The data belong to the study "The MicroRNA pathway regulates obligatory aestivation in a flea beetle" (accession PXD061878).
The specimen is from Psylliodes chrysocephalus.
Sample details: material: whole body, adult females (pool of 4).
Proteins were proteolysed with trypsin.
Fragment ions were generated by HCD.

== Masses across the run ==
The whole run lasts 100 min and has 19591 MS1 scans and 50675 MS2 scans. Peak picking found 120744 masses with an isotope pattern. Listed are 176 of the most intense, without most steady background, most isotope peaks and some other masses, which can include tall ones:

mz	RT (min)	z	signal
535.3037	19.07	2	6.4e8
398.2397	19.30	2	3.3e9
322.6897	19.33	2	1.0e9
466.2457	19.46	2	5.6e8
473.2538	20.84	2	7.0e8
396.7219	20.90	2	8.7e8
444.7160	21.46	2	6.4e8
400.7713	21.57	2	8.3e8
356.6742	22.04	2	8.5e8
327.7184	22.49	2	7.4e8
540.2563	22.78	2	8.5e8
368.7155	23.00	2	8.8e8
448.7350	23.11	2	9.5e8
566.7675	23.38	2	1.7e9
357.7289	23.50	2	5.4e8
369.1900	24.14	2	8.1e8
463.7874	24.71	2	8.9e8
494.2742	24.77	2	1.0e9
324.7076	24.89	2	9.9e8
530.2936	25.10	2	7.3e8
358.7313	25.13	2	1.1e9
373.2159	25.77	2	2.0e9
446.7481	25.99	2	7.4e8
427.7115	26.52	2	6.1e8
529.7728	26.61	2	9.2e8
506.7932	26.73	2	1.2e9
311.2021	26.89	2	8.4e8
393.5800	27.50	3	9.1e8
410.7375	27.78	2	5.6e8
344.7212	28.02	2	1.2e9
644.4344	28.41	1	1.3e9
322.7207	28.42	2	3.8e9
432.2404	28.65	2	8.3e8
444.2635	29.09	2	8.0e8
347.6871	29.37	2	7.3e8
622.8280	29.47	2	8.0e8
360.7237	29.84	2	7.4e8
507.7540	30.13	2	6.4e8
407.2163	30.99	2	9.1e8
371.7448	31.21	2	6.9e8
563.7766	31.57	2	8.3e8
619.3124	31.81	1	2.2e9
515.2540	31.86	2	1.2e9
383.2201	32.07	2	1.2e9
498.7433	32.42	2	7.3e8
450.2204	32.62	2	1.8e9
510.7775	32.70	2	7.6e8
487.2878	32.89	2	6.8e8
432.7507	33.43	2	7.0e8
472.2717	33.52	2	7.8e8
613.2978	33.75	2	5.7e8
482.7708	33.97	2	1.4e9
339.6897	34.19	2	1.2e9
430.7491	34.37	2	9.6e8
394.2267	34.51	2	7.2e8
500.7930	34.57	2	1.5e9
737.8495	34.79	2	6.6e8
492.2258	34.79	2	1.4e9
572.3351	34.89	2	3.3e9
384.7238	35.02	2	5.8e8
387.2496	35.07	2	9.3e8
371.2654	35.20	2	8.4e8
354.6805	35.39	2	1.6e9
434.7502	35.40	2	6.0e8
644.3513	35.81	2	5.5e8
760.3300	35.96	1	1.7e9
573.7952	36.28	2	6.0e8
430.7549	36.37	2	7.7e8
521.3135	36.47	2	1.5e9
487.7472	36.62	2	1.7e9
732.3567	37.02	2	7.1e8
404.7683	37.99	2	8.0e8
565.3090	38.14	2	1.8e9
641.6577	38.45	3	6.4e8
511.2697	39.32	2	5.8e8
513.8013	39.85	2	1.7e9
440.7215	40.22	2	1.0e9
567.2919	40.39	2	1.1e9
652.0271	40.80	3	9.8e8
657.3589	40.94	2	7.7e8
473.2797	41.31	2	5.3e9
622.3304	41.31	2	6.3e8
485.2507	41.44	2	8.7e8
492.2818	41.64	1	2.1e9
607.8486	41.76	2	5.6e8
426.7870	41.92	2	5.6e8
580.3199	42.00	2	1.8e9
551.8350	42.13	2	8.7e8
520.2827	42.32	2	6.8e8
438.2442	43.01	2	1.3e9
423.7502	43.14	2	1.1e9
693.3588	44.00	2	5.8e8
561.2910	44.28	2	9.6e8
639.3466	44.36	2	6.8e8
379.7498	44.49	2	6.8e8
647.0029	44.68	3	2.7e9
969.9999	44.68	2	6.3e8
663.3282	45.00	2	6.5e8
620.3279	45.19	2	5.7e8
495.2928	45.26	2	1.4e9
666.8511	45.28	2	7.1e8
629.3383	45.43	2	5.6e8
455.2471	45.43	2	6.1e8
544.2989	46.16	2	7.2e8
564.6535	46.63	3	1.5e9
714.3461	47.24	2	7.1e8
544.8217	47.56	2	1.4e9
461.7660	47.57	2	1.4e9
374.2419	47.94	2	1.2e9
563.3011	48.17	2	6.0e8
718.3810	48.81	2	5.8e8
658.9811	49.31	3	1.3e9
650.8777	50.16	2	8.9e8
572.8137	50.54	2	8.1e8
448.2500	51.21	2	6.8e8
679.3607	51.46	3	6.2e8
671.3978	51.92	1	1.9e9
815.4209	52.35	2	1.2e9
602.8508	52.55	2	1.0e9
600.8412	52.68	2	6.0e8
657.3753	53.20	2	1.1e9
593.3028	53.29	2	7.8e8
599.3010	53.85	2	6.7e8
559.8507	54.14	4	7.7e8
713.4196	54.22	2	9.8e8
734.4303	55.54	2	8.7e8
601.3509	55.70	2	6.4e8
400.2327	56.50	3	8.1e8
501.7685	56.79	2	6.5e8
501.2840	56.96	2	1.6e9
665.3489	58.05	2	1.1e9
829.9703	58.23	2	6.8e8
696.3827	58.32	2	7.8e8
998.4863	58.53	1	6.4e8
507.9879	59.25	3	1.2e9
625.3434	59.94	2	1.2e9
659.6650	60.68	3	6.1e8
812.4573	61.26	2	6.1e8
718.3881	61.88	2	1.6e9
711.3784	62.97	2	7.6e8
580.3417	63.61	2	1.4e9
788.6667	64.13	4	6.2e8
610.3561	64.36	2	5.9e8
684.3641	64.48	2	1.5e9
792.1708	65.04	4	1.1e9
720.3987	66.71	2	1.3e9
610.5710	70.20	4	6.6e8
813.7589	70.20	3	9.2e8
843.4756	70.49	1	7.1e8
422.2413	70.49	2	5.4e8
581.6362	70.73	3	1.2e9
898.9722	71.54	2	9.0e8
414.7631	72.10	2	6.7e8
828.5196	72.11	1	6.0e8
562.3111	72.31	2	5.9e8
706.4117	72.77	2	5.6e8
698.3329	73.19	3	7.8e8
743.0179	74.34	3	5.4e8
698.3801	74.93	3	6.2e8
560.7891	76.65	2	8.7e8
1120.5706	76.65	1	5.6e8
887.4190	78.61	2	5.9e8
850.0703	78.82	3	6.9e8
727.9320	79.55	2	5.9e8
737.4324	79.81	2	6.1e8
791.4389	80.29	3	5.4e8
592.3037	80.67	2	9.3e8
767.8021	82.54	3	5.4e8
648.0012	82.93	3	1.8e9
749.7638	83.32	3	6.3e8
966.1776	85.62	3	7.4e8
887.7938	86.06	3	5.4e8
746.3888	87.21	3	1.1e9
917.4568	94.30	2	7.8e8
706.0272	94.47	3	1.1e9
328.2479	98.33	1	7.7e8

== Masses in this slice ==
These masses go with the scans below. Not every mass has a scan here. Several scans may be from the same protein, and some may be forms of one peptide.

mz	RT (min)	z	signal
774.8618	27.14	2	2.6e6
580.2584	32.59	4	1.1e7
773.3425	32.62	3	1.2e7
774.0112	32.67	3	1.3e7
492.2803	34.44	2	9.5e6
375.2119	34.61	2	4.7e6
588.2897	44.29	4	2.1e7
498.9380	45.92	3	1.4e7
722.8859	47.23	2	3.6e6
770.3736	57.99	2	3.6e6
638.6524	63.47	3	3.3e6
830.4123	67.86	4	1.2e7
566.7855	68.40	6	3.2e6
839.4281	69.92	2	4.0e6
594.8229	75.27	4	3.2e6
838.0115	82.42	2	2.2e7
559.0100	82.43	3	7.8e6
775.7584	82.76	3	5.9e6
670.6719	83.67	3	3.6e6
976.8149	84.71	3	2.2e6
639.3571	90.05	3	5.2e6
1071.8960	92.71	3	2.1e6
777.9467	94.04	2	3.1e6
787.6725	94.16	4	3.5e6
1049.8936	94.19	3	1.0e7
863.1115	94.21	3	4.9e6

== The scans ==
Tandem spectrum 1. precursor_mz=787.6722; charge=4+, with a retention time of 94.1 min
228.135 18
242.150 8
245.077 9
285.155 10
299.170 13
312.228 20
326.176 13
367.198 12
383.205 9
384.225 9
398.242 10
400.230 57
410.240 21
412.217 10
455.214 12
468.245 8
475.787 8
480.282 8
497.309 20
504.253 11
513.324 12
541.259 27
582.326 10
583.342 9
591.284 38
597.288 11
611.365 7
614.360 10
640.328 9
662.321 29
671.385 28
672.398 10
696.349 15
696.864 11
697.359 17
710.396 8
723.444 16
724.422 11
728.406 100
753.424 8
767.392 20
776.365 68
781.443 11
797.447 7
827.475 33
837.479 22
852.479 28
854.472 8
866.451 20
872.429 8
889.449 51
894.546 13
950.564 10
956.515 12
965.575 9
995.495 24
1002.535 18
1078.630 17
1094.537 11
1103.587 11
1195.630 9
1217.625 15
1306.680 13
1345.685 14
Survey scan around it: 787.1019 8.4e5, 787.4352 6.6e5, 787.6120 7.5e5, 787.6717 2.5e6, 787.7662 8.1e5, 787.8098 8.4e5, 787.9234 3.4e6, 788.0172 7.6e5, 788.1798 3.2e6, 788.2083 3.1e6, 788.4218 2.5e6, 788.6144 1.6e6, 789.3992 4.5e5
Top hit: VIVPSNIEPIDEVLNAVQNTLLNASNNTR - high, 90%
From: Large proline-rich protein BAG6 (PSYICH_LOCUS6434, A0A9P0G8W4)
What each peak is: y7 (776.365) | y8 (889.449) | y5 (591.284) | y6 (662.321) | b8 (852.479) | PSNIE internal (541.259) | b3 (312.228) | y9 (1002.535) | b7 (723.444) | y11 (1217.625) | y12 (1345.685) | LNA internal (299.170) | b12 (1306.680) | EPID internal (455.214) | y10 (1103.587) | y4 (504.253) | PSNI internal (412.217) | VLNA internal (398.242) | NAV internal (285.155) | y8-17 (872.429)

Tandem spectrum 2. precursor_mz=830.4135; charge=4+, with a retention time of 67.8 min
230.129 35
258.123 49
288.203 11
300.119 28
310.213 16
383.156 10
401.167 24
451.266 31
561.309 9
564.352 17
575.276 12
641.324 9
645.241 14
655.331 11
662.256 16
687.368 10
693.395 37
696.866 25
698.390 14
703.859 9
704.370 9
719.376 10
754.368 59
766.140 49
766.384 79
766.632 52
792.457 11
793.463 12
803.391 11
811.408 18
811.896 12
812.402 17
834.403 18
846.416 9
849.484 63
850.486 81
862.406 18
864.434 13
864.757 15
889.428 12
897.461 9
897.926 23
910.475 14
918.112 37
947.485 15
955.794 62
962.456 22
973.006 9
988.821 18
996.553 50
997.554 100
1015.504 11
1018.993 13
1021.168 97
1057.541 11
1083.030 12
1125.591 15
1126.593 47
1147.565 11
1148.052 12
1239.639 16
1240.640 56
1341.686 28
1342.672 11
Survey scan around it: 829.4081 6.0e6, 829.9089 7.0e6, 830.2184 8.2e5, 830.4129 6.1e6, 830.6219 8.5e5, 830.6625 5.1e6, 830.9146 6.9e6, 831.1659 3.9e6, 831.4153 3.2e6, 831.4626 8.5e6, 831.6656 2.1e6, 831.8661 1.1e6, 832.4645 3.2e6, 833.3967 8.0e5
Top hit: AWPVISEEIEKLEASEPESHFVHVEVGDR - very high, 99%
From: Thioredoxin domain-containing protein 17 (PSYICH_LOCUS2497, A0A9P0CIR8)
What each peak is: y27(3+) (1021.168) | y25(3+) (955.794) | y13(2+) (754.368) | b2 (258.123) | y24(3+) (918.112) | a2 (230.129) | EVGD internal (401.167) | y16(2+) (897.926) | y17(2+) (962.456) | y26(3+) (988.821) | y7 (811.408) | y15(2+) (862.406) | PVI internal (310.213) | y8 (910.475) | b12(2+) (698.390) | y18(2+) (1018.993) | y16-17(2+) (889.428) | y19(2+) (1083.030) | y5 (575.276) | y9 (1057.541) | y20(2+) (1147.565) | PVISEE internal (655.331) | b16-18(2+) (897.461) | y11(2+) (641.324)

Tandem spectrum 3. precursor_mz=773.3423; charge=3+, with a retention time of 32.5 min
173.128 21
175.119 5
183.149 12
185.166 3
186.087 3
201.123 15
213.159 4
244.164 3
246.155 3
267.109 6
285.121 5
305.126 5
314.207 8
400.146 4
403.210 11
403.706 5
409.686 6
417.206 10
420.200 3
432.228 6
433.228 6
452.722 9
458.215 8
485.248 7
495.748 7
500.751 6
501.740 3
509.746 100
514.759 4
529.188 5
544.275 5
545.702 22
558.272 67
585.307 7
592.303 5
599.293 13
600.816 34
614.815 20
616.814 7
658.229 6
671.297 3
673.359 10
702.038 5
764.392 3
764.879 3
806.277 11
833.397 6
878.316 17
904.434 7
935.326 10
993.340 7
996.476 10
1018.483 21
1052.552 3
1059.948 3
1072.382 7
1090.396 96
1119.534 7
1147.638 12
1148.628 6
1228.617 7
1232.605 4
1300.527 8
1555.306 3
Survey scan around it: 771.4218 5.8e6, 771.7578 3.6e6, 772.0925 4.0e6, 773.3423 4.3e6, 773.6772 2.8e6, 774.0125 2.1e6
Top hit: SLFHNPHANPLPDGYEEDEH - very high, 99%
From: Cytochrome c oxidase subunit (PSYICH_LOCUS3504, A0A9P0G4X6)
What each peak is: b9(2+) (509.746) | y9 (1090.396) | b10(2+) (558.272) | y9(2+) (545.702) | a2 (173.128) | b9 (1018.483) | b11(2+) (614.815) | y7 (878.316) | b2 (201.123) | b5 (599.293) | b7(2+) (417.206) | b8(2+) (452.722) | y11 (1300.527) | y9-18 (1072.382) | b4 (485.248) | b8 (904.434) | y8 (993.340) | b11 (1228.617) | y5 (658.229) | y2-18 (267.109) | b7 (833.397) | y4 (529.188) | y2 (285.121) | y3 (400.146) | AN internal (186.087) | NPHA internal (420.200)

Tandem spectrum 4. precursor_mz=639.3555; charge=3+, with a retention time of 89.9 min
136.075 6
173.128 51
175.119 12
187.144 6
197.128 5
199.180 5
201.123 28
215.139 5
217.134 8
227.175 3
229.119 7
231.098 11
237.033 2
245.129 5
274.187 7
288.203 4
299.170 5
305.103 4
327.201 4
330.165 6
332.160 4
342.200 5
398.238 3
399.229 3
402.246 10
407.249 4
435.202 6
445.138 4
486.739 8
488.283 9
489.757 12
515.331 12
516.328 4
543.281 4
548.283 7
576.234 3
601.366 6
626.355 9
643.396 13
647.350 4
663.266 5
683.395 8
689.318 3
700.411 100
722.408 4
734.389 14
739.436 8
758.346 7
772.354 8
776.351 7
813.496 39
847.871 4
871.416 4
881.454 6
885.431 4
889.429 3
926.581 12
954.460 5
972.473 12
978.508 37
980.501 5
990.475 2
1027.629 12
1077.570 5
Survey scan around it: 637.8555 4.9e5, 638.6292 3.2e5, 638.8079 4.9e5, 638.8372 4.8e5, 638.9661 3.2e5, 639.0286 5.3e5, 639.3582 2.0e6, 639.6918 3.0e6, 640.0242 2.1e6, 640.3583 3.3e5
Top hit: TVEMSDLLTLLGQLQVR - very high, 99%
From: Large proline-rich protein BAG6 (PSYICH_LOCUS6434, A0A9P0G8W4)
What each peak is: y6 (700.411) | a2 (173.128) | y7 (813.496) | b2 (201.123) | y5 (643.396) | b9-18 (972.473) | y9 (1027.629) | y1 (175.119) | y8 (926.581) | y4 (515.331) | y3 (402.246) | b7 (776.351) | b7-18 (758.346) | y2 (274.187) | b3 (330.165) | LT-28 internal (187.144) | y6-17(2+) (342.200) | LL-28 internal (199.180) | LT-18 internal (197.128) | LGQ internal (299.170) | b6 (663.266) | LT internal (215.139) | b8-18 (871.416) | y7(2+) (407.249) | b8 (889.429) | LL internal (227.175) | b9 (990.475)
Another precursor seems to contribute: LDLAVNLVVPFSVIMER, charge 3, m/z 639.03; its peaks: b2 (229.119) | y3 (435.202) | y4 (548.283) | b6 (626.355) | y6 (734.389) | b7 (739.436) | y7 (881.454) | y8 (978.508) | y9 (1077.570)

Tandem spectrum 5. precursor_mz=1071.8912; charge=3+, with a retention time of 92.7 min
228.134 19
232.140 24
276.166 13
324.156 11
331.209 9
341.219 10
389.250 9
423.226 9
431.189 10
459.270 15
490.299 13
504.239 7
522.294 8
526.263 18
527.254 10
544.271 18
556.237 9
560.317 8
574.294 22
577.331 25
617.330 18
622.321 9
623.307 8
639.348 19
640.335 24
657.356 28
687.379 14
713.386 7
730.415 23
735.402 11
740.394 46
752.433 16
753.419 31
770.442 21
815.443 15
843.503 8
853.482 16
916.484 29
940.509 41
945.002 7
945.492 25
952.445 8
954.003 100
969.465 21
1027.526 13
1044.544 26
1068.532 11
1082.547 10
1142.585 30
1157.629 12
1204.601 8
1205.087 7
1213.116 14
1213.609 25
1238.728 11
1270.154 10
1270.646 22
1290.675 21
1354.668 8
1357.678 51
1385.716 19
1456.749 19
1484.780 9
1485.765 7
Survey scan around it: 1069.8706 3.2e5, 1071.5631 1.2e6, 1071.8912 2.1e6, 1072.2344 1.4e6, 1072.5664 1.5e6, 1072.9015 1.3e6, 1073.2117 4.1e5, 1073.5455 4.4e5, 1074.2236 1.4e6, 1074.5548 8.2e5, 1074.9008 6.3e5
Top hit: TNNTLILP[Oxidation]ANTGDVSNLVSQAMSIYSTITR via the M+3 peak - very high, 99%
From: Band 7 domain-containing protein (PSYICH_LOCUS11807, A0A9P0D6X3)
What each peak is: y12 (1357.678) | y6 (740.394) | y8 (940.509) | b7-17 (753.419) | y10 (1142.585) | b6 (657.356) | y5 (577.331) | b6-17 (640.335) | y11 (1270.646) | b7 (770.442) | y13 (1456.749) | NL internal (228.134) | b6-18 (639.348) | b5 (544.271) | b5-18 (526.263) | b7-18 (752.433) | y7 (853.482) | y4 (490.299) | y2 (276.166) | b4 (431.189) | y3 (389.250)

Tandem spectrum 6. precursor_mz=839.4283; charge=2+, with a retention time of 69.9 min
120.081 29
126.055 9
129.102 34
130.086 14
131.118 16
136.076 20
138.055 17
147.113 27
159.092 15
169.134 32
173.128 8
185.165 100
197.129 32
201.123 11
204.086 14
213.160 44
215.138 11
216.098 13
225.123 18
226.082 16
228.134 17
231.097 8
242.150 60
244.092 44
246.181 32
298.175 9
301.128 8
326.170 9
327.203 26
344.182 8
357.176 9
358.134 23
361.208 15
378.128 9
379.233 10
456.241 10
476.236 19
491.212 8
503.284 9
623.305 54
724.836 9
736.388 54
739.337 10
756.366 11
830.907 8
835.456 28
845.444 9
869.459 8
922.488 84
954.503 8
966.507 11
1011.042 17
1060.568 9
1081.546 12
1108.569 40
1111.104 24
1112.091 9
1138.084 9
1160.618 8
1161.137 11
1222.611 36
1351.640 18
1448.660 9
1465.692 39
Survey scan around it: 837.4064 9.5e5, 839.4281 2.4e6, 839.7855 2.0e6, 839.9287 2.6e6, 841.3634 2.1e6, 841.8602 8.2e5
Top hit: VINENWSVIFDDVK - very high, 99%
From: Uncharacterized protein (PSYICH_LOCUS320, A0A9P0CIE9)
What each peak is: a2 (185.165) | y8 (922.488) | y5 (623.305) | y6 (736.388) | b2 (213.160) | NE internal (244.092) | y9 (1108.569) | y12 (1465.692) | y10 (1222.611) | y1-18 (129.102) | y2 (246.181) | imm F (120.081) | y7 (835.456) | y1 (147.113) | b3 (327.203) | NEN internal (358.134) | y4 (476.236) | IN internal (228.134) | NE-18 internal (226.082) | y3 (361.208) | imm W (159.092) | y1-17 (130.086) | NE-28 internal (216.098) | b6 (756.366) | b4 (456.241) | b6-17 (739.337) | INE internal (357.176) | FDD internal (378.128) | y12-17 (1448.660) | y12-17(2+) (724.836) | y3-17 (344.182) | NW internal (301.128) | IFDD internal (491.212) | precursor-17(2+) (830.907)

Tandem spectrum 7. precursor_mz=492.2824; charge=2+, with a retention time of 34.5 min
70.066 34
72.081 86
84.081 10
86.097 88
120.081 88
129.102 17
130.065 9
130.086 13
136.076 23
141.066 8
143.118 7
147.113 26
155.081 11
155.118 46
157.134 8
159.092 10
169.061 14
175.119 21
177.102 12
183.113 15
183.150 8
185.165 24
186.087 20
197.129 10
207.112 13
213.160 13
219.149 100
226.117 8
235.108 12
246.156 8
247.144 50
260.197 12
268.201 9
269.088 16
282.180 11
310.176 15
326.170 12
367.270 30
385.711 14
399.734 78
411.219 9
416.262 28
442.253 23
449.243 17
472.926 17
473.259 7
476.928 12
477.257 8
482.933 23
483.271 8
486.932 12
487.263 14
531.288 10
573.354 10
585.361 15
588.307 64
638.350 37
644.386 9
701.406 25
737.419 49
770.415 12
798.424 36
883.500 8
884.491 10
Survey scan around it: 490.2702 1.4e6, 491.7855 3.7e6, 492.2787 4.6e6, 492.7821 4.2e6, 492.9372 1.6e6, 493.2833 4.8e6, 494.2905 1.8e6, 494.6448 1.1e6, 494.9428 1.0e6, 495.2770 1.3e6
Top hit: VFVGGLTYK - very high, 99%
From: RRM domain-containing protein (PSYICH_LOCUS8262, A0A9P0CZB1)
What each peak is: a2 (219.149) | imm L/I (86.097) | imm F (120.081) | imm V (72.081) | b2 (247.144) | y7 (737.419) | y6 (638.350) | y1 (147.113) | imm Y (136.076) | y1-18 (129.102) | y2 (310.176) | y1-17 (130.086) | y8 (884.491) | imm K-17 (84.081) | y3 (411.219)

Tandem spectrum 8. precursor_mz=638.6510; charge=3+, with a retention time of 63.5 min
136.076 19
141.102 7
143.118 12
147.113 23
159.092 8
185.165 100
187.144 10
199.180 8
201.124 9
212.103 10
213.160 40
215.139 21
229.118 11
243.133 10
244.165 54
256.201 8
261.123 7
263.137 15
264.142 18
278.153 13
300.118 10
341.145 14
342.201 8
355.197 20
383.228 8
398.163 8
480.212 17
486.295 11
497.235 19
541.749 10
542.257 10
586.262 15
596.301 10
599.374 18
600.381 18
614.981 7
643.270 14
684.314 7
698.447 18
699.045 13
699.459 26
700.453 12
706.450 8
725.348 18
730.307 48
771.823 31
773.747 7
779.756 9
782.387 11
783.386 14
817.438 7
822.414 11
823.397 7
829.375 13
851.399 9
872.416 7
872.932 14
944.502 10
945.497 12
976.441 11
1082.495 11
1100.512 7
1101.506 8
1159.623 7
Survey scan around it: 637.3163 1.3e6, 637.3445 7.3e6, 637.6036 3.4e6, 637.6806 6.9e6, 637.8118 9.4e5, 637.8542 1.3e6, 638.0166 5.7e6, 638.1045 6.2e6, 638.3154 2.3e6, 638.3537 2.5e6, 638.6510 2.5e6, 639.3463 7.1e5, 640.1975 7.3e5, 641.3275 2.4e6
Top hit: LVPNEGVVEFVSYSDMK via the M+1 peak - very high, 99%
From: RRM domain-containing protein (PSYICH_LOCUS8262, A0A9P0CZB1)
What each peak is: a2 (185.165) | y6 (730.307) | b2 (213.160) | y1 (147.113) | imm Y (136.076) | PNEGV internal (497.235) | y4 (480.212) | y5 (643.270) | PNE internal (341.145) | y7 (829.375) | y2 (278.153) | y8 (976.441) | PNEGVV internal (596.301) | y2-17 (261.123)

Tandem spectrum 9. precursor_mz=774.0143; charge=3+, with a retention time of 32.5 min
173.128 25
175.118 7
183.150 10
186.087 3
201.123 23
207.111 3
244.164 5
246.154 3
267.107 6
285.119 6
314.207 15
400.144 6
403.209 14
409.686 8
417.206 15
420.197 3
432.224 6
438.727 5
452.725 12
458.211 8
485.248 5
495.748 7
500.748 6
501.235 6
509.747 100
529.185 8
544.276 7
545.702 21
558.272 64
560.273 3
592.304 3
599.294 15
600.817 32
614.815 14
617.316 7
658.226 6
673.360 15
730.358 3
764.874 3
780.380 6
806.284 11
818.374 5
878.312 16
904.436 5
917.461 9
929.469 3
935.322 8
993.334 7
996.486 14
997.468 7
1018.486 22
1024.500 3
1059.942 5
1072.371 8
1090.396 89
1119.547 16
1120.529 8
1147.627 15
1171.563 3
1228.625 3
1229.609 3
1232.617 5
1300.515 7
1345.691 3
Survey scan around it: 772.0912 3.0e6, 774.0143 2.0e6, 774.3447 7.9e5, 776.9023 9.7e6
Top hit: SLFHNPHANPLPDGYEEDEH via the M+2 peak - very high, 99%
From: Cytochrome c oxidase subunit (PSYICH_LOCUS3504, A0A9P0G4X6)
What each peak is: b9(2+) (509.747) | y9 (1090.396) | b10(2+) (558.272) | a2 (173.128) | b2 (201.123) | b9 (1018.486) | y9(2+) (545.702) | y7 (878.312) | b5 (599.294) | b7(2+) (417.206) | b11(2+) (614.815) | b8(2+) (452.725) | y4 (529.185) | y8 (993.334) | y5 (658.226) | y2 (285.119) | y2-18 (267.107) | b9-17(2+) (501.235) | y3 (400.144) | b8 (904.436) | b4 (485.248) | NPHA internal (420.197) | b11 (1228.625) | AN internal (186.087)

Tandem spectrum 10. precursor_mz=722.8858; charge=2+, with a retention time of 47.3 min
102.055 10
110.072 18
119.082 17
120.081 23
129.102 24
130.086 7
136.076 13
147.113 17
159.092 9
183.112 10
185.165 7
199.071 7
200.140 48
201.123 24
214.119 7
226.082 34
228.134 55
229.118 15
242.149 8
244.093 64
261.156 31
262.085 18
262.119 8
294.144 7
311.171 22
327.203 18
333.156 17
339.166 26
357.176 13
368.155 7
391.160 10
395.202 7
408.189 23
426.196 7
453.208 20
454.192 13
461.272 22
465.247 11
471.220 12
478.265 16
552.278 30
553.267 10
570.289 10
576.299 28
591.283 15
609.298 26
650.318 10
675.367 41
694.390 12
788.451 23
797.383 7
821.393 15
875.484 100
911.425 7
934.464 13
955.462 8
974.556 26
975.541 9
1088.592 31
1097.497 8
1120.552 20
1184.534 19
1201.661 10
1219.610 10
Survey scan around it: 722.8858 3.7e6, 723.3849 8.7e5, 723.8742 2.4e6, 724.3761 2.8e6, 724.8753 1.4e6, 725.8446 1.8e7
Top hit: ENLNVSIVDSINK - very high, 99%
From: Band 7 domain-containing protein (PSYICH_LOCUS11807, A0A9P0D6X3)
What each peak is: y8 (875.484) | b2 (244.093) | NL internal (228.134) | NL-28 internal (200.140) | y6 (675.367) | b2-18 (226.082) | y10 (1088.592) | y2 (261.156) | b5-18 (552.278) | y5 (576.299) | b3-18 (339.166) | y9 (974.556) | y1-18 (129.102) | SI internal (201.123) | y7 (788.451) | y4 (461.272) | b4-18 (453.208) | LNV internal (327.203) | y1 (147.113) | b3 (357.176) | b4-17 (454.192) | b4 (471.220) | b5 (570.289) | b5-17 (553.267) | SI-18 internal (183.112) | a1 (102.055) | y1-17 (130.086) | NV internal (214.119)

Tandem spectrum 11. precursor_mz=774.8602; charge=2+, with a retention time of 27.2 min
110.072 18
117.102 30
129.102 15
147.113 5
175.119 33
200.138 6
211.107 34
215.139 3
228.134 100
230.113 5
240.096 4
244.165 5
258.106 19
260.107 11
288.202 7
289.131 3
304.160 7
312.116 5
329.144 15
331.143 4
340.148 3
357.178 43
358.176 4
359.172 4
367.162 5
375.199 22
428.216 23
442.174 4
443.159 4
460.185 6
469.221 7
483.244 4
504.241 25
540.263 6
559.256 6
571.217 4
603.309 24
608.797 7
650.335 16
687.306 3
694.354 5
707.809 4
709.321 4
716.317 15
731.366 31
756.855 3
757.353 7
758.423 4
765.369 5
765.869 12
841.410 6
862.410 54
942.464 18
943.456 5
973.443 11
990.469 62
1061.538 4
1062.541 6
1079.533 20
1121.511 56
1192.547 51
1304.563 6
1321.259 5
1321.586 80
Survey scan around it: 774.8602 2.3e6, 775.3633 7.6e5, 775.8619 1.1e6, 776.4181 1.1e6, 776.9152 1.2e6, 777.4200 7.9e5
Top hit: VQEAMQMQVEAER - very high, 99%
From: Band 7 domain-containing protein (PSYICH_LOCUS11807, A0A9P0D6X3)
What each peak is: b2 (228.134) | y11 (1321.586) | y8 (990.469) | y9 (1121.511) | y7 (862.410) | y10 (1192.547) | b3 (357.178) | b2-17 (211.107) | y1 (175.119) | y6 (731.366) | y4 (504.241) | y5 (603.309) | b4 (428.216) | y3 (375.199) | QE internal (258.106) | QEA internal (329.144) | y12-18(2+) (716.317) | MQ internal (260.107) | y8-17 (973.443) | y2 (304.160) | QEAM internal (460.185) | y11-17 (1304.563) | a2 (200.138) | b5 (559.256) | QE-28 internal (230.113) | y3-17 (358.176) | QE-18 internal (240.096) | AMQ internal (331.143) | b3-17 (340.148) | b6 (687.306)

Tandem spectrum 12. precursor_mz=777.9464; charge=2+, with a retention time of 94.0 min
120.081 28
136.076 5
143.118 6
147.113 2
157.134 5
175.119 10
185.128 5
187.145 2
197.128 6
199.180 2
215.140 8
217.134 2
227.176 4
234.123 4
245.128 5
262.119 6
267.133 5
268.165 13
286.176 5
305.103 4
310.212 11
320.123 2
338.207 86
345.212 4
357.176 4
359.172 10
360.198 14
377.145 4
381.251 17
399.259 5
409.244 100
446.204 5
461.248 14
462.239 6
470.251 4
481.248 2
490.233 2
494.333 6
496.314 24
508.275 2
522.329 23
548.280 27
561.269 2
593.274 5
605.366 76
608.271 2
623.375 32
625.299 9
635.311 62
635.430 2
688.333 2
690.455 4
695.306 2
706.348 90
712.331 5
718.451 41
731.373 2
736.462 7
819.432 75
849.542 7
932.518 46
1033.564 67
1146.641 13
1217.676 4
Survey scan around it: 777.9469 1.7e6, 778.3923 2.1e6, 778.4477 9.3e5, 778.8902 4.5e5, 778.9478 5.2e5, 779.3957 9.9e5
Top hit: [Gln->pyro-Glu]-QLLALTLLASSTGQR - very high, 99%
From: Large proline-rich protein BAG6 (PSYICH_LOCUS6434, A0A9P0G8W4)
What each peak is: b4 (409.244) | y7 (706.348) | b3 (338.207) | b6-18 (605.366) | y8 (819.432) | y10 (1033.564) | y6 (635.311) | y9 (932.518) | b7-18 (718.451) | b6 (623.375) | y5 (548.280) | b5 (522.329) | a4 (381.251) | y3 (360.198) | y4 (461.248) | ALT-18 internal (268.165) | y11 (1146.641) | a3 (310.212) | y1 (175.119) | LT internal (215.140) | b7 (736.462) | b8 (849.542) | a5 (494.333) | a2 (197.128) | LA internal (185.128) | LA-28 internal (157.134) | ALT internal (286.176) | LALT internal (399.259) | LL internal (227.176) | y12 (1217.676) | y7-18 (688.333) | LL-28 internal (199.180) | y10-18(2+) (508.275) | LT-28 internal (187.145)

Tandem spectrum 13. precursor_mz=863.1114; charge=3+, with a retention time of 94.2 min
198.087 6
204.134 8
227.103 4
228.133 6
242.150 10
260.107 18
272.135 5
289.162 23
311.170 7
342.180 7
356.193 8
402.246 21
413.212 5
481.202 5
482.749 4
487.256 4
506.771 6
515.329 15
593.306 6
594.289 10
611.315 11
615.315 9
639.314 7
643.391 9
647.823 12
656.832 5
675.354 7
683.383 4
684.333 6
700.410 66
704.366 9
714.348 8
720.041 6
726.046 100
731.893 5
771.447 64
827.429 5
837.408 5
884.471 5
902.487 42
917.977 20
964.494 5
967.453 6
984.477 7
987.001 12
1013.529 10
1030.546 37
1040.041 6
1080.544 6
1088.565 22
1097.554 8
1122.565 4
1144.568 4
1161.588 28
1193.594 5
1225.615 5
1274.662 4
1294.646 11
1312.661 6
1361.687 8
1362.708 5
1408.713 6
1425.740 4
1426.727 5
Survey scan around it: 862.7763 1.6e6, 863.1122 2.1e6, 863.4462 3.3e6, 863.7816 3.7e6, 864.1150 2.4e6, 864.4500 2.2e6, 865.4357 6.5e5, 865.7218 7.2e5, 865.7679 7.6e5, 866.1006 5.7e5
Top hit: GALNGPTPEFLQSLMQMAGQIINR via the M+1 peak - very high, 99%
From: Large proline-rich protein BAG6 (PSYICH_LOCUS6434, A0A9P0G8W4)
What each peak is: y6 (700.410) | y7 (771.447) | y8 (902.487) | y9 (1030.546) | y10 (1161.588) | y2 (289.162) | y3 (402.246) | MQ internal (260.107) | y4 (515.329) | b7 (611.315) | b13-18 (1294.646) | b3 (242.150) | y9-17 (1013.529) | b7-17 (594.289) | y5 (643.391) | PEFLQ internal (615.315) | b4 (356.193) | b11 (1097.554) | b10 (984.477) | LN internal (228.133) | b11-17 (1080.544) | b10-17 (967.453) | b14-17 (1408.713) | b13 (1312.661) | b7-18 (593.306) | b9 (837.408) | b12 (1225.615) | y2-17 (272.135) | b5 (413.212) | y11 (1274.662) | PE internal (227.103) | b14 (1425.740) | PEFL internal (487.256) | y6-17 (683.383) | y10-17 (1144.568)

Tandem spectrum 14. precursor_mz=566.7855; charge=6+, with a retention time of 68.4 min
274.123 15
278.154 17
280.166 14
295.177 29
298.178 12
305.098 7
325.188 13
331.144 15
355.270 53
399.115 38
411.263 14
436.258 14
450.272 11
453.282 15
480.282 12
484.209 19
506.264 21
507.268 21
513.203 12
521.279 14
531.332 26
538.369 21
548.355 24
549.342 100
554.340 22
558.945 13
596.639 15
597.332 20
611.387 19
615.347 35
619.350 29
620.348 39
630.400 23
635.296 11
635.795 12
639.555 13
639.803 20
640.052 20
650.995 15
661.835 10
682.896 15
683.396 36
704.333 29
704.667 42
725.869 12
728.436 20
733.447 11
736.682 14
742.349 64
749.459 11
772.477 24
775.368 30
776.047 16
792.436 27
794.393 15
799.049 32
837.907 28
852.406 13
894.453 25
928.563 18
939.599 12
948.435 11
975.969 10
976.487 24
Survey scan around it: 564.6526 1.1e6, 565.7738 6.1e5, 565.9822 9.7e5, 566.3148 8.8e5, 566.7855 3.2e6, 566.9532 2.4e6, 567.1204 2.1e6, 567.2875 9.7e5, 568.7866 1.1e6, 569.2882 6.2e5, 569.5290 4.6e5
Top hit: VAFPSIILC[Carbamidomethyl]AVNC[Carbamidomethyl]YLSHQSGHHERPEFVK - very high, 99%
From: Cytochrome c oxidase subunit (PSYICH_LOCUS3504, A0A9P0G4X6)
What each peak is: y18(3+) (742.349) | y17(3+)+i (704.667) | b6 (615.347) | y20(3+) (799.049) | y19(3+) (775.368) | y5 (619.350) | y17(3+) (704.333) | y14(2+) (837.907) | y15(2+) (894.453) | b6-18 (597.332) | b7 (728.436) | y13(2+) (794.393) | y15(3+) (596.639) | y16(3+) (650.995) | C[Carbamidomethyl]AV internal (331.144) | y8(2+) (521.279) | PSII internal (411.263) | PSI-18 internal (280.166) | y21(3+) (852.406) | y14(3+) (558.945) | PSI internal (298.178) | y12(2+) (725.869) | y11(2+) (661.835) | y16(2+) (975.969)

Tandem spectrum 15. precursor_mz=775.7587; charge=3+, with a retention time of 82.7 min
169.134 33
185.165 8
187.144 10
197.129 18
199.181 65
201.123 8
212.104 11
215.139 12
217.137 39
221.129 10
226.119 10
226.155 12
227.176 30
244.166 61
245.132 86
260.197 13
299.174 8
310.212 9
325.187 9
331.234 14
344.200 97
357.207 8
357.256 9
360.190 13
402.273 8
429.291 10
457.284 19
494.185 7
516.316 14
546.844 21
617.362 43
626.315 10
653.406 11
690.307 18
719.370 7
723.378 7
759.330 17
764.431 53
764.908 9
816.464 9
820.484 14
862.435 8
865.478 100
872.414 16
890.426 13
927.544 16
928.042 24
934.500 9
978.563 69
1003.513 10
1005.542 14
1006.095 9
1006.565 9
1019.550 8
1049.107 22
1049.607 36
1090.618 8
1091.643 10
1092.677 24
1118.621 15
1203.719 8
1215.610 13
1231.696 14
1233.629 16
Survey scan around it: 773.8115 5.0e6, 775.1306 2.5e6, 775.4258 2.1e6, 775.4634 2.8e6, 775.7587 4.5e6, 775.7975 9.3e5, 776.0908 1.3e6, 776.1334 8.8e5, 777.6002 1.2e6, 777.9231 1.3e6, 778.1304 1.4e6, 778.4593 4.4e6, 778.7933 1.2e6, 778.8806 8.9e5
Top hit: IMVLPVYGTGDSIITFTNAALK via the M+1 peak - very high, 99%
From: Uncharacterized protein (PSYICH_LOCUS320, A0A9P0CIE9)
What each peak is: y8 (865.478) | b3 (344.200) | b2 (245.132) | y9 (978.563) | II-28 internal (199.181) | y7 (764.431) | y6 (617.362) | a2 (217.137) | PV-28 internal (169.134) | II internal (227.176) | b4 (457.284) | PV internal (197.129) | b12 (1233.629) | y5 (516.316) | y3 (331.234) | b12-18 (1215.610) | y2 (260.197) | PVY internal (360.190) | IT internal (215.139) | b6 (653.406) | IT-28 internal (187.144) | a4 (429.291) | y10 (1091.643) | y18(2+) (934.500) | VLP internal (310.212) | b7 (816.464) | y4 (402.273) | SI internal (201.123)

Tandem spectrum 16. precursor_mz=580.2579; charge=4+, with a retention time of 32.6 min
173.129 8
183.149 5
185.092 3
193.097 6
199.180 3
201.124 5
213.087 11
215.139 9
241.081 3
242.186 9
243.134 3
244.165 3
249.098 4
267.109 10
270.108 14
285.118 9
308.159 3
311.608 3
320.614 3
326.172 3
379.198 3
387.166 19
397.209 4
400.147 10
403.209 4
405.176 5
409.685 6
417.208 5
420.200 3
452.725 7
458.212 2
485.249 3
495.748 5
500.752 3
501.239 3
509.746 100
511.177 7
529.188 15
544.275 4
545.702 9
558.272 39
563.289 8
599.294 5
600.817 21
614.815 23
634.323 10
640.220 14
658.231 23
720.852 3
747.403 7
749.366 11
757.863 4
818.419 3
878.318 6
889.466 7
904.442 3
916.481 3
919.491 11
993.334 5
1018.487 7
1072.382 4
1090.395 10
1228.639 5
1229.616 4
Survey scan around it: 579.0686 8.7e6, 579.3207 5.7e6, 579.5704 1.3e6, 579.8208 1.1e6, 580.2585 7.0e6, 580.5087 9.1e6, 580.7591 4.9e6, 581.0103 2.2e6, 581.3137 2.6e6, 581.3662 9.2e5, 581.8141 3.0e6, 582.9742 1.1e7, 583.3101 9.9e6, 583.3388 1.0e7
Same neutral mass as scan 3, in a different charge state and at about the same time. The peaks in common include scan 3's b11(2+), y2, y3, y4, y5, y7, y9 and y9(2+).
Top hit: SLFHNPHANPLPDGYEEDEH - very high, 99%
From: Cytochrome c oxidase subunit (PSYICH_LOCUS3504, A0A9P0G4X6)
What each peak is: b9(2+) (509.746) | b10(2+) (558.272) | y5 (658.231) | b11(2+) (614.815) | y4 (529.188) | PDG internal (270.108) | y5-18 (640.220) | PD internal (213.087) | b14(2+) (749.366) | y2-18 (267.109) | y3 (400.147) | y9 (1090.395) | y2 (285.118) | y9(2+) (545.702) | a2 (173.129) | b9 (1018.487) | y4-18 (511.177) | b8(2+) (452.725) | y7 (878.318) | b2 (201.124) | b7(2+) (417.208) | b5 (599.294) | y9-18 (1072.382) | b8 (904.442) | LPD internal (326.172) | PD-28 internal (185.092) | b4 (485.249) | NPHA internal (420.200) | b13(2+) (720.852) | y5-18(2+) (320.614)

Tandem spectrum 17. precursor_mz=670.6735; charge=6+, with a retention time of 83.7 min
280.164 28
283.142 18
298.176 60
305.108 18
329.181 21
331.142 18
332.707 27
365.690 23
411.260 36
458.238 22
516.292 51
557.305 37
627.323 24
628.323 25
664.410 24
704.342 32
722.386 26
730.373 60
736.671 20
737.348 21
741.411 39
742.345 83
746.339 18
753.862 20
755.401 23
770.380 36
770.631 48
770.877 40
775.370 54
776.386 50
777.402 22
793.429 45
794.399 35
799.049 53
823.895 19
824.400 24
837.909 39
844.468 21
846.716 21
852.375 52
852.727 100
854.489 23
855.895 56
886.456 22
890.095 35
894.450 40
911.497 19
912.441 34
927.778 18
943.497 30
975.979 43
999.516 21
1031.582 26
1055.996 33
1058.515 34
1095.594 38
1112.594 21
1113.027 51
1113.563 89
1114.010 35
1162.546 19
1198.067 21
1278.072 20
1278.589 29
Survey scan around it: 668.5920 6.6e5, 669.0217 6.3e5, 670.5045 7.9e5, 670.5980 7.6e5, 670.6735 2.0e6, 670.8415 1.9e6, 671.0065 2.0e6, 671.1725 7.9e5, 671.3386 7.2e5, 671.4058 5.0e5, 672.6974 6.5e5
Top hit: NLTFFVAFPSIILC[Carbamidomethyl]AVNC[Carbamidomethyl]YLSHQSGHHERPEFVK via the M+1 peak - high, 90%
From: Cytochrome c oxidase subunit (PSYICH_LOCUS3504, A0A9P0G4X6)
What each peak is: y18(3+) (742.345) | PSI internal (298.176) | y19(3+) (775.370) | y20(3+) (799.049) | y18(2+) (1113.027) | b7-17 (776.386) | b7 (793.429) | y16(2+) (975.979) | y15(2+) (894.450) | y14(2+) (837.909) | PSII internal (411.260) | y13(2+) (794.399) | y22(3+) (890.095) | y17(2+) (1055.996) | y17(3+) (704.342) | PSI-18 internal (280.164) | b6 (722.386) | b4-18 (458.238) | y20(2+) (1198.067) | b3 (329.181) | y21(2+) (1278.072) | y19(2+) (1162.546) | y23(3+) (927.778) | C[Carbamidomethyl]AV internal (331.142)

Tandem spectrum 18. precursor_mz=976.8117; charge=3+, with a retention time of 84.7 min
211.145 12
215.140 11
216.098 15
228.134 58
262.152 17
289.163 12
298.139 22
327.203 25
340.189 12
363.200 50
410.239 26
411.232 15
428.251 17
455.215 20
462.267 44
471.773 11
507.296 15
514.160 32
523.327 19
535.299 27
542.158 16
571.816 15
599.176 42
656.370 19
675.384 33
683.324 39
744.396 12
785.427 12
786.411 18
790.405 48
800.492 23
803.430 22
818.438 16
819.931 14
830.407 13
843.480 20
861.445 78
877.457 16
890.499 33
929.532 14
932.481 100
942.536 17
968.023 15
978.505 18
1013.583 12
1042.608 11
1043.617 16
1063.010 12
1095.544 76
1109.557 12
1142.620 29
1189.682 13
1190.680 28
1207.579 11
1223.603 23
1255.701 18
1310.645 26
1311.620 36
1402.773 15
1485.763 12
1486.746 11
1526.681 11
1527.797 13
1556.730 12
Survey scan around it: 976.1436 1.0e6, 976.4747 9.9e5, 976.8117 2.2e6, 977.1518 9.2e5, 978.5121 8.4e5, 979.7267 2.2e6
Top hit: LNVTIDFPLEDLDMSQYAADNVVTSR via the M+2 peak - very high, 99%
From: Ubiquitin carboxyl-terminal hydrolase (PSYICH_LOCUS4787, A0A9P0CQE3)
What each peak is: y9 (932.481) | y8 (861.445) | y10 (1095.544) | b2 (228.134) | y3 (363.200) | y7 (790.405) | y4 (462.267) | PLEDLD internal (683.324) | y6 (675.384) | b10 (1142.620) | y12 (1310.645) | b4-18 (410.239) | b3 (327.203) | y11 (1223.603) | b7 (803.430) | PLED internal (455.215) | b5-18 (523.327) | b6 (656.370) | b7-17 (786.411) | b4 (428.251) | y2 (262.152) | b4-17 (411.232) | SQ internal (216.098) | PL internal (211.145) | b13 (1485.763) | b7-18 (785.427) | b9 (1013.583) | PLE internal (340.189) | TI internal (215.140)

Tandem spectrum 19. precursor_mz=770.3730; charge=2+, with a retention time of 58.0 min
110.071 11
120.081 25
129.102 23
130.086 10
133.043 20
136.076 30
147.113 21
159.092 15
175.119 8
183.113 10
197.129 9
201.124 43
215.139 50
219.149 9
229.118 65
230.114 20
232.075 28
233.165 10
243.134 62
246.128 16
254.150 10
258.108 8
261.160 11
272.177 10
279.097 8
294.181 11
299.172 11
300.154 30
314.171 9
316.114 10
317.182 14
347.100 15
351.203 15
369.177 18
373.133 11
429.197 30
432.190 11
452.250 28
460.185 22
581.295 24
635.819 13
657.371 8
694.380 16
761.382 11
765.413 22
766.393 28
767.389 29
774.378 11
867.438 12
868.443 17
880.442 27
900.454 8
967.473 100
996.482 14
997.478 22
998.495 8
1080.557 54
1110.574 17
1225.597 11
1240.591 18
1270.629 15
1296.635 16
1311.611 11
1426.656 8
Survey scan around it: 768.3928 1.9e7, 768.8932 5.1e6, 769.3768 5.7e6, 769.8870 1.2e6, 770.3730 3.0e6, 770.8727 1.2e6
Top hit: LDAC[Carbamidomethyl]LSDAIETGFK - very high, 99%
From: Uncharacterized protein (PSYICH_LOCUS320, A0A9P0CIE9)
What each peak is: y9 (967.473) | b2 (229.118) | IE internal (243.134) | y10 (1080.557) | IE-28 internal (215.139) | a2 (201.124) | DAIE internal (429.197) | b3 (300.154) | y4 (452.250) | AC[Carbamidomethyl] internal (232.075) | y8 (880.442) | imm F (120.081) | y5 (581.295) | y1-18 (129.102) | b4 (460.185) | y7 (765.413) | y1 (147.113) | imm C(cam) (133.043) | y11 (1240.591) | y6 (694.380) | DAC[Carbamidomethyl] internal (347.100) | y3 (351.203) | y2 (294.181) | a4 (432.190) | y1-17 (130.086) | AIE internal (314.171) | y13 (1426.656)

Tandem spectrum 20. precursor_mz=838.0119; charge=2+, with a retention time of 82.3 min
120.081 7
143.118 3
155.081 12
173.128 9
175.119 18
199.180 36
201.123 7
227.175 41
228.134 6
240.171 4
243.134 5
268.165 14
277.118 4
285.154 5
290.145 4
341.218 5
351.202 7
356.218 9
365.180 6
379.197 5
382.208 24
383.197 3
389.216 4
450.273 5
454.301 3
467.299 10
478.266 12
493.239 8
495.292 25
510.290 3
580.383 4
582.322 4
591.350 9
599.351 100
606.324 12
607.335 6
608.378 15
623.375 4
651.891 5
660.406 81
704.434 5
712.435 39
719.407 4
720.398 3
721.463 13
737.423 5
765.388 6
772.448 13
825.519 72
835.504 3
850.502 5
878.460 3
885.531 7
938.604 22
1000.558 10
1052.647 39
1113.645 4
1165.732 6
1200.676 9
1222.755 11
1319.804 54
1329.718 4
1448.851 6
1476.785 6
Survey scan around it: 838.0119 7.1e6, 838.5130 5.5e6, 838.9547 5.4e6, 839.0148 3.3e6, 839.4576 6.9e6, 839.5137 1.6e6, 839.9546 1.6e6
Top hit: ILEPGLNILIPIVDR - very high, 99%
From: Band 7 domain-containing protein (PSYICH_LOCUS11807, A0A9P0D6X3)
What each peak is: y5 (599.351) | y12(2+) (660.406) | y7 (825.519) | y12 (1319.804) | b2 (227.175) | y6 (712.435) | y9 (1052.647) | a2 (199.180) | PGLNI internal (495.292) | PGLN internal (382.208) | y8 (938.604) | y1 (175.119) | PGLNIL internal (608.378) | PGL internal (268.165) | PG internal (155.081) | y11 (1222.755) | b3 (356.218) | y13 (1448.851) | LN internal (228.134) | y10 (1165.732) | LNI internal (341.218) | LE internal (243.134) | b8 (850.502) | y12-17(2+) (651.891) | b7 (737.423) | GLN internal (285.154) | b6 (623.375) | b7-18 (719.407) | y3 (389.216) | y2 (290.145) | y5-17 (582.322) | b5 (510.290) | LNIL internal (454.301) | b7-17 (720.398)

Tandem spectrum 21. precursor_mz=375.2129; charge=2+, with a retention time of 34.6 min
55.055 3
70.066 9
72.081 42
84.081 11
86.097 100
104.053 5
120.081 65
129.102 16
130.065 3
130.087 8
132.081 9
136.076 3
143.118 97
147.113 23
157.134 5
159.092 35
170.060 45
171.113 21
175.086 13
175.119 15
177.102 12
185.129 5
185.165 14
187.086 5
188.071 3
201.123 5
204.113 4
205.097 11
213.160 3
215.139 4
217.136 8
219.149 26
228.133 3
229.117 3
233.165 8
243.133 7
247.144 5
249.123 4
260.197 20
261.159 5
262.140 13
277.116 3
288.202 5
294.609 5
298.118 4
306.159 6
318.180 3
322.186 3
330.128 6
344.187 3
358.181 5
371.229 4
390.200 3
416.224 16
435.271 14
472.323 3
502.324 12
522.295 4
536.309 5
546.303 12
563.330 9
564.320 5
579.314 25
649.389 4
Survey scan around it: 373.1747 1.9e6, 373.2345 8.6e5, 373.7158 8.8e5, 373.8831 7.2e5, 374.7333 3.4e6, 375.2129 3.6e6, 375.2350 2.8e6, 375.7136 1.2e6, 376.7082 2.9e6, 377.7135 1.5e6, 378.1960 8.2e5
Top hit: GLGFLDK - very low, 25%; or none of these - moderate, 75%
From: Fibrillin-2 (PSYICH_LOCUS12308, A0A9P0GJ41), if the peptide is right
What each peak is: imm L/I (86.097) | a2 (143.118) | imm F (120.081) | y5 (579.314) | y1 (147.113) | b2 (171.113) | y1-18 (129.102) | y2 (262.140) | GF-28 internal (177.102) | GF internal (205.097) | imm K-17 (84.081) | y1-17 (130.087) | FL-28 internal (233.165) | FL internal (261.159) | LD-28 internal (201.123) | y4 (522.295) | LGF internal (318.180) | b3 (228.133) | LD internal (229.117)

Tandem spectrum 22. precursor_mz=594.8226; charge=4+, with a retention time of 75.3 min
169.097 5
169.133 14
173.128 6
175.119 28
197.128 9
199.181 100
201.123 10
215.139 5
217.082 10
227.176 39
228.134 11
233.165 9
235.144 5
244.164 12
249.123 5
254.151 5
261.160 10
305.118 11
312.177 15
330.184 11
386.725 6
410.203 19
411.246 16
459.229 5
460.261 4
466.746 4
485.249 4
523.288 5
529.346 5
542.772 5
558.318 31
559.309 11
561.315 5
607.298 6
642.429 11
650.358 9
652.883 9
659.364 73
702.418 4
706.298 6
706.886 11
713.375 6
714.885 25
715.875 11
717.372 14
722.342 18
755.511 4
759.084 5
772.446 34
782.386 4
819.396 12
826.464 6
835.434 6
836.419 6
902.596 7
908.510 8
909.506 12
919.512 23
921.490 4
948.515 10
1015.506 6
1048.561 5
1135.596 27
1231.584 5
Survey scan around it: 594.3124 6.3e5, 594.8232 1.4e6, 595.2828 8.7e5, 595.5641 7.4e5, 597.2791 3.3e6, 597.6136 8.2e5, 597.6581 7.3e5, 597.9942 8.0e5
Top hit: LLIDLHNEPPVSEFLTFVHR - very high, 99%
From: Huntingtin (PSYICH_LOCUS15683, A0A9P0DB25)
What each peak is: a2 (199.181) | y5 (659.364) | b2 (227.176) | y6 (772.446) | y4 (558.318) | y1 (175.119) | y9 (1135.596) | y12(2+) (714.885) | y7 (919.512) | y3 (411.246) | y2 (312.177) | PV-28 internal (169.133) | y18(3+) (717.372) | y5(2+) (330.184) | SE internal (217.082) | b8 (948.515) | FL internal (261.160) | PV internal (197.128) | FL-28 internal (233.165) | y6(2+) (386.725) | y14(2+) (836.419) | y8 (1048.561) | LT internal (215.139) | TF internal (249.123) | b9(2+) (523.288) | y7(2+) (460.261) | TFVH internal (485.249)

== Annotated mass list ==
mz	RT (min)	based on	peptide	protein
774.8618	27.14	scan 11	VQEAMQMQVEAER	Band 7 domain-containing protein (A0A9P0D6X3)
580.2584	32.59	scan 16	SLFHNPHANPLPDGYEEDEH	Cytochrome c oxidase subunit (A0A9P0G4X6)
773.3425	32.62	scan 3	SLFHNPHANPLPDGYEEDEH	Cytochrome c oxidase subunit (A0A9P0G4X6)
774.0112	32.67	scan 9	SLFHNPHANPLPDGYEEDEH via the M+2 peak	Cytochrome c oxidase subunit (A0A9P0G4X6)
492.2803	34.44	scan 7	VFVGGLTYK	RRM domain-containing protein (A0A9P0CZB1)
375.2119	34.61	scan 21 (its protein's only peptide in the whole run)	GLGFLDK (only a guess)	Fibrillin-2 (A0A9P0GJ41), if the peptide is right (rests on one peptide)
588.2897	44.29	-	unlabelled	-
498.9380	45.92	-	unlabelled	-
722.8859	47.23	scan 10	ENLNVSIVDSINK	Band 7 domain-containing protein (A0A9P0D6X3)
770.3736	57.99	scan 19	LDAC[Carbamidomethyl]LSDAIETGFK	Uncharacterized protein (A0A9P0CIE9)
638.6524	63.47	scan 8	LVPNEGVVEFVSYSDMK via the M+1 peak	RRM domain-containing protein (A0A9P0CZB1)
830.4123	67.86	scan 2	AWPVISEEIEKLEASEPESHFVHVEVGDR	Thioredoxin domain-containing protein 17 (A0A9P0CIR8)
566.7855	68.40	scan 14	VAFPSIILC[Carbamidomethyl]AVNC[Carbamidomethyl]YLSHQSGHHERPEFVK	Cytochrome c oxidase subunit (A0A9P0G4X6)
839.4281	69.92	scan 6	VINENWSVIFDDVK	Uncharacterized protein (A0A9P0CIE9)
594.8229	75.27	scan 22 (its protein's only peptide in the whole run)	LLIDLHNEPPVSEFLTFVHR	Huntingtin (A0A9P0DB25) (rests on one peptide)
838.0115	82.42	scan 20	ILEPGLNILIPIVDR	Band 7 domain-containing protein (A0A9P0D6X3)
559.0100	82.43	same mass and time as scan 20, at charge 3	ILEPGLNILIPIVDR	Band 7 domain-containing protein (A0A9P0D6X3)
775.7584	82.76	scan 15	IMVLPVYGTGDSIITFTNAALK via the M+1 peak	Uncharacterized protein (A0A9P0CIE9)
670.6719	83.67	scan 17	NLTFFVAFPSIILC[Carbamidomethyl]AVNC[Carbamidomethyl]YLSHQSGHHERPEFVK via the M+1 peak	Cytochrome c oxidase subunit (A0A9P0G4X6)
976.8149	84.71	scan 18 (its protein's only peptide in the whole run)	LNVTIDFPLEDLDMSQYAADNVVTSR via the M+2 peak	Ubiquitin carboxyl-terminal hydrolase (A0A9P0CQE3) (rests on one peptide)
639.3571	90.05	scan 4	TVEMSDLLTLLGQLQVR	Large proline-rich protein BAG6 (A0A9P0G8W4)
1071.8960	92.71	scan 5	TNNTLILP[Oxidation]ANTGDVSNLVSQAMSIYSTITR via the M+3 peak	Band 7 domain-containing protein (A0A9P0D6X3)
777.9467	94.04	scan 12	[Gln->pyro-Glu]-QLLALTLLASSTGQR	Large proline-rich protein BAG6 (A0A9P0G8W4)
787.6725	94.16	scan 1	VIVPSNIEPIDEVLNAVQNTLLNASNNTR	Large proline-rich protein BAG6 (A0A9P0G8W4)
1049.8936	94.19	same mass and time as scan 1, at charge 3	VIVPSNIEPIDEVLNAVQNTLLNASNNTR	Large proline-rich protein BAG6 (A0A9P0G8W4)
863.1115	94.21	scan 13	GALNGPTPEFLQSLMQMAGQIINR via the M+1 peak	Large proline-rich protein BAG6 (A0A9P0G8W4)

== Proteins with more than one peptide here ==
- Scans 1, 4, 12 and 13: 4 peptides of Large proline-rich protein BAG6 (PSYICH_LOCUS6434, A0A9P0G8W4). These scans cover residues 186-214, 274-290, 554-577 and 921-935 of its 1193 residues.
- Scans 3, 9, 14, 16 and 17: 3 peptides of Cytochrome c oxidase subunit (PSYICH_LOCUS3504, A0A9P0G4X6). These scans cover residues 42-75 and 94-113 of its 113 residues.
- Scans 5, 10, 11 and 20: 4 peptides of Band 7 domain-containing protein (PSYICH_LOCUS11807, A0A9P0D6X3). These scans cover residues 59-73, 152-164, 187-199 and 293-322 of its 368 residues.
- Scans 6, 15 and 19: 3 peptides of Uncharacterized protein (PSYICH_LOCUS320, A0A9P0CIE9). These scans cover residues 36-49, 133-154 and 205-218 of its 248 residues.
- Scans 7 and 8: 2 peptides of RRM domain-containing protein (PSYICH_LOCUS8262, A0A9P0CZB1). These scans cover residues 5-13 and 148-164 of its 239 residues.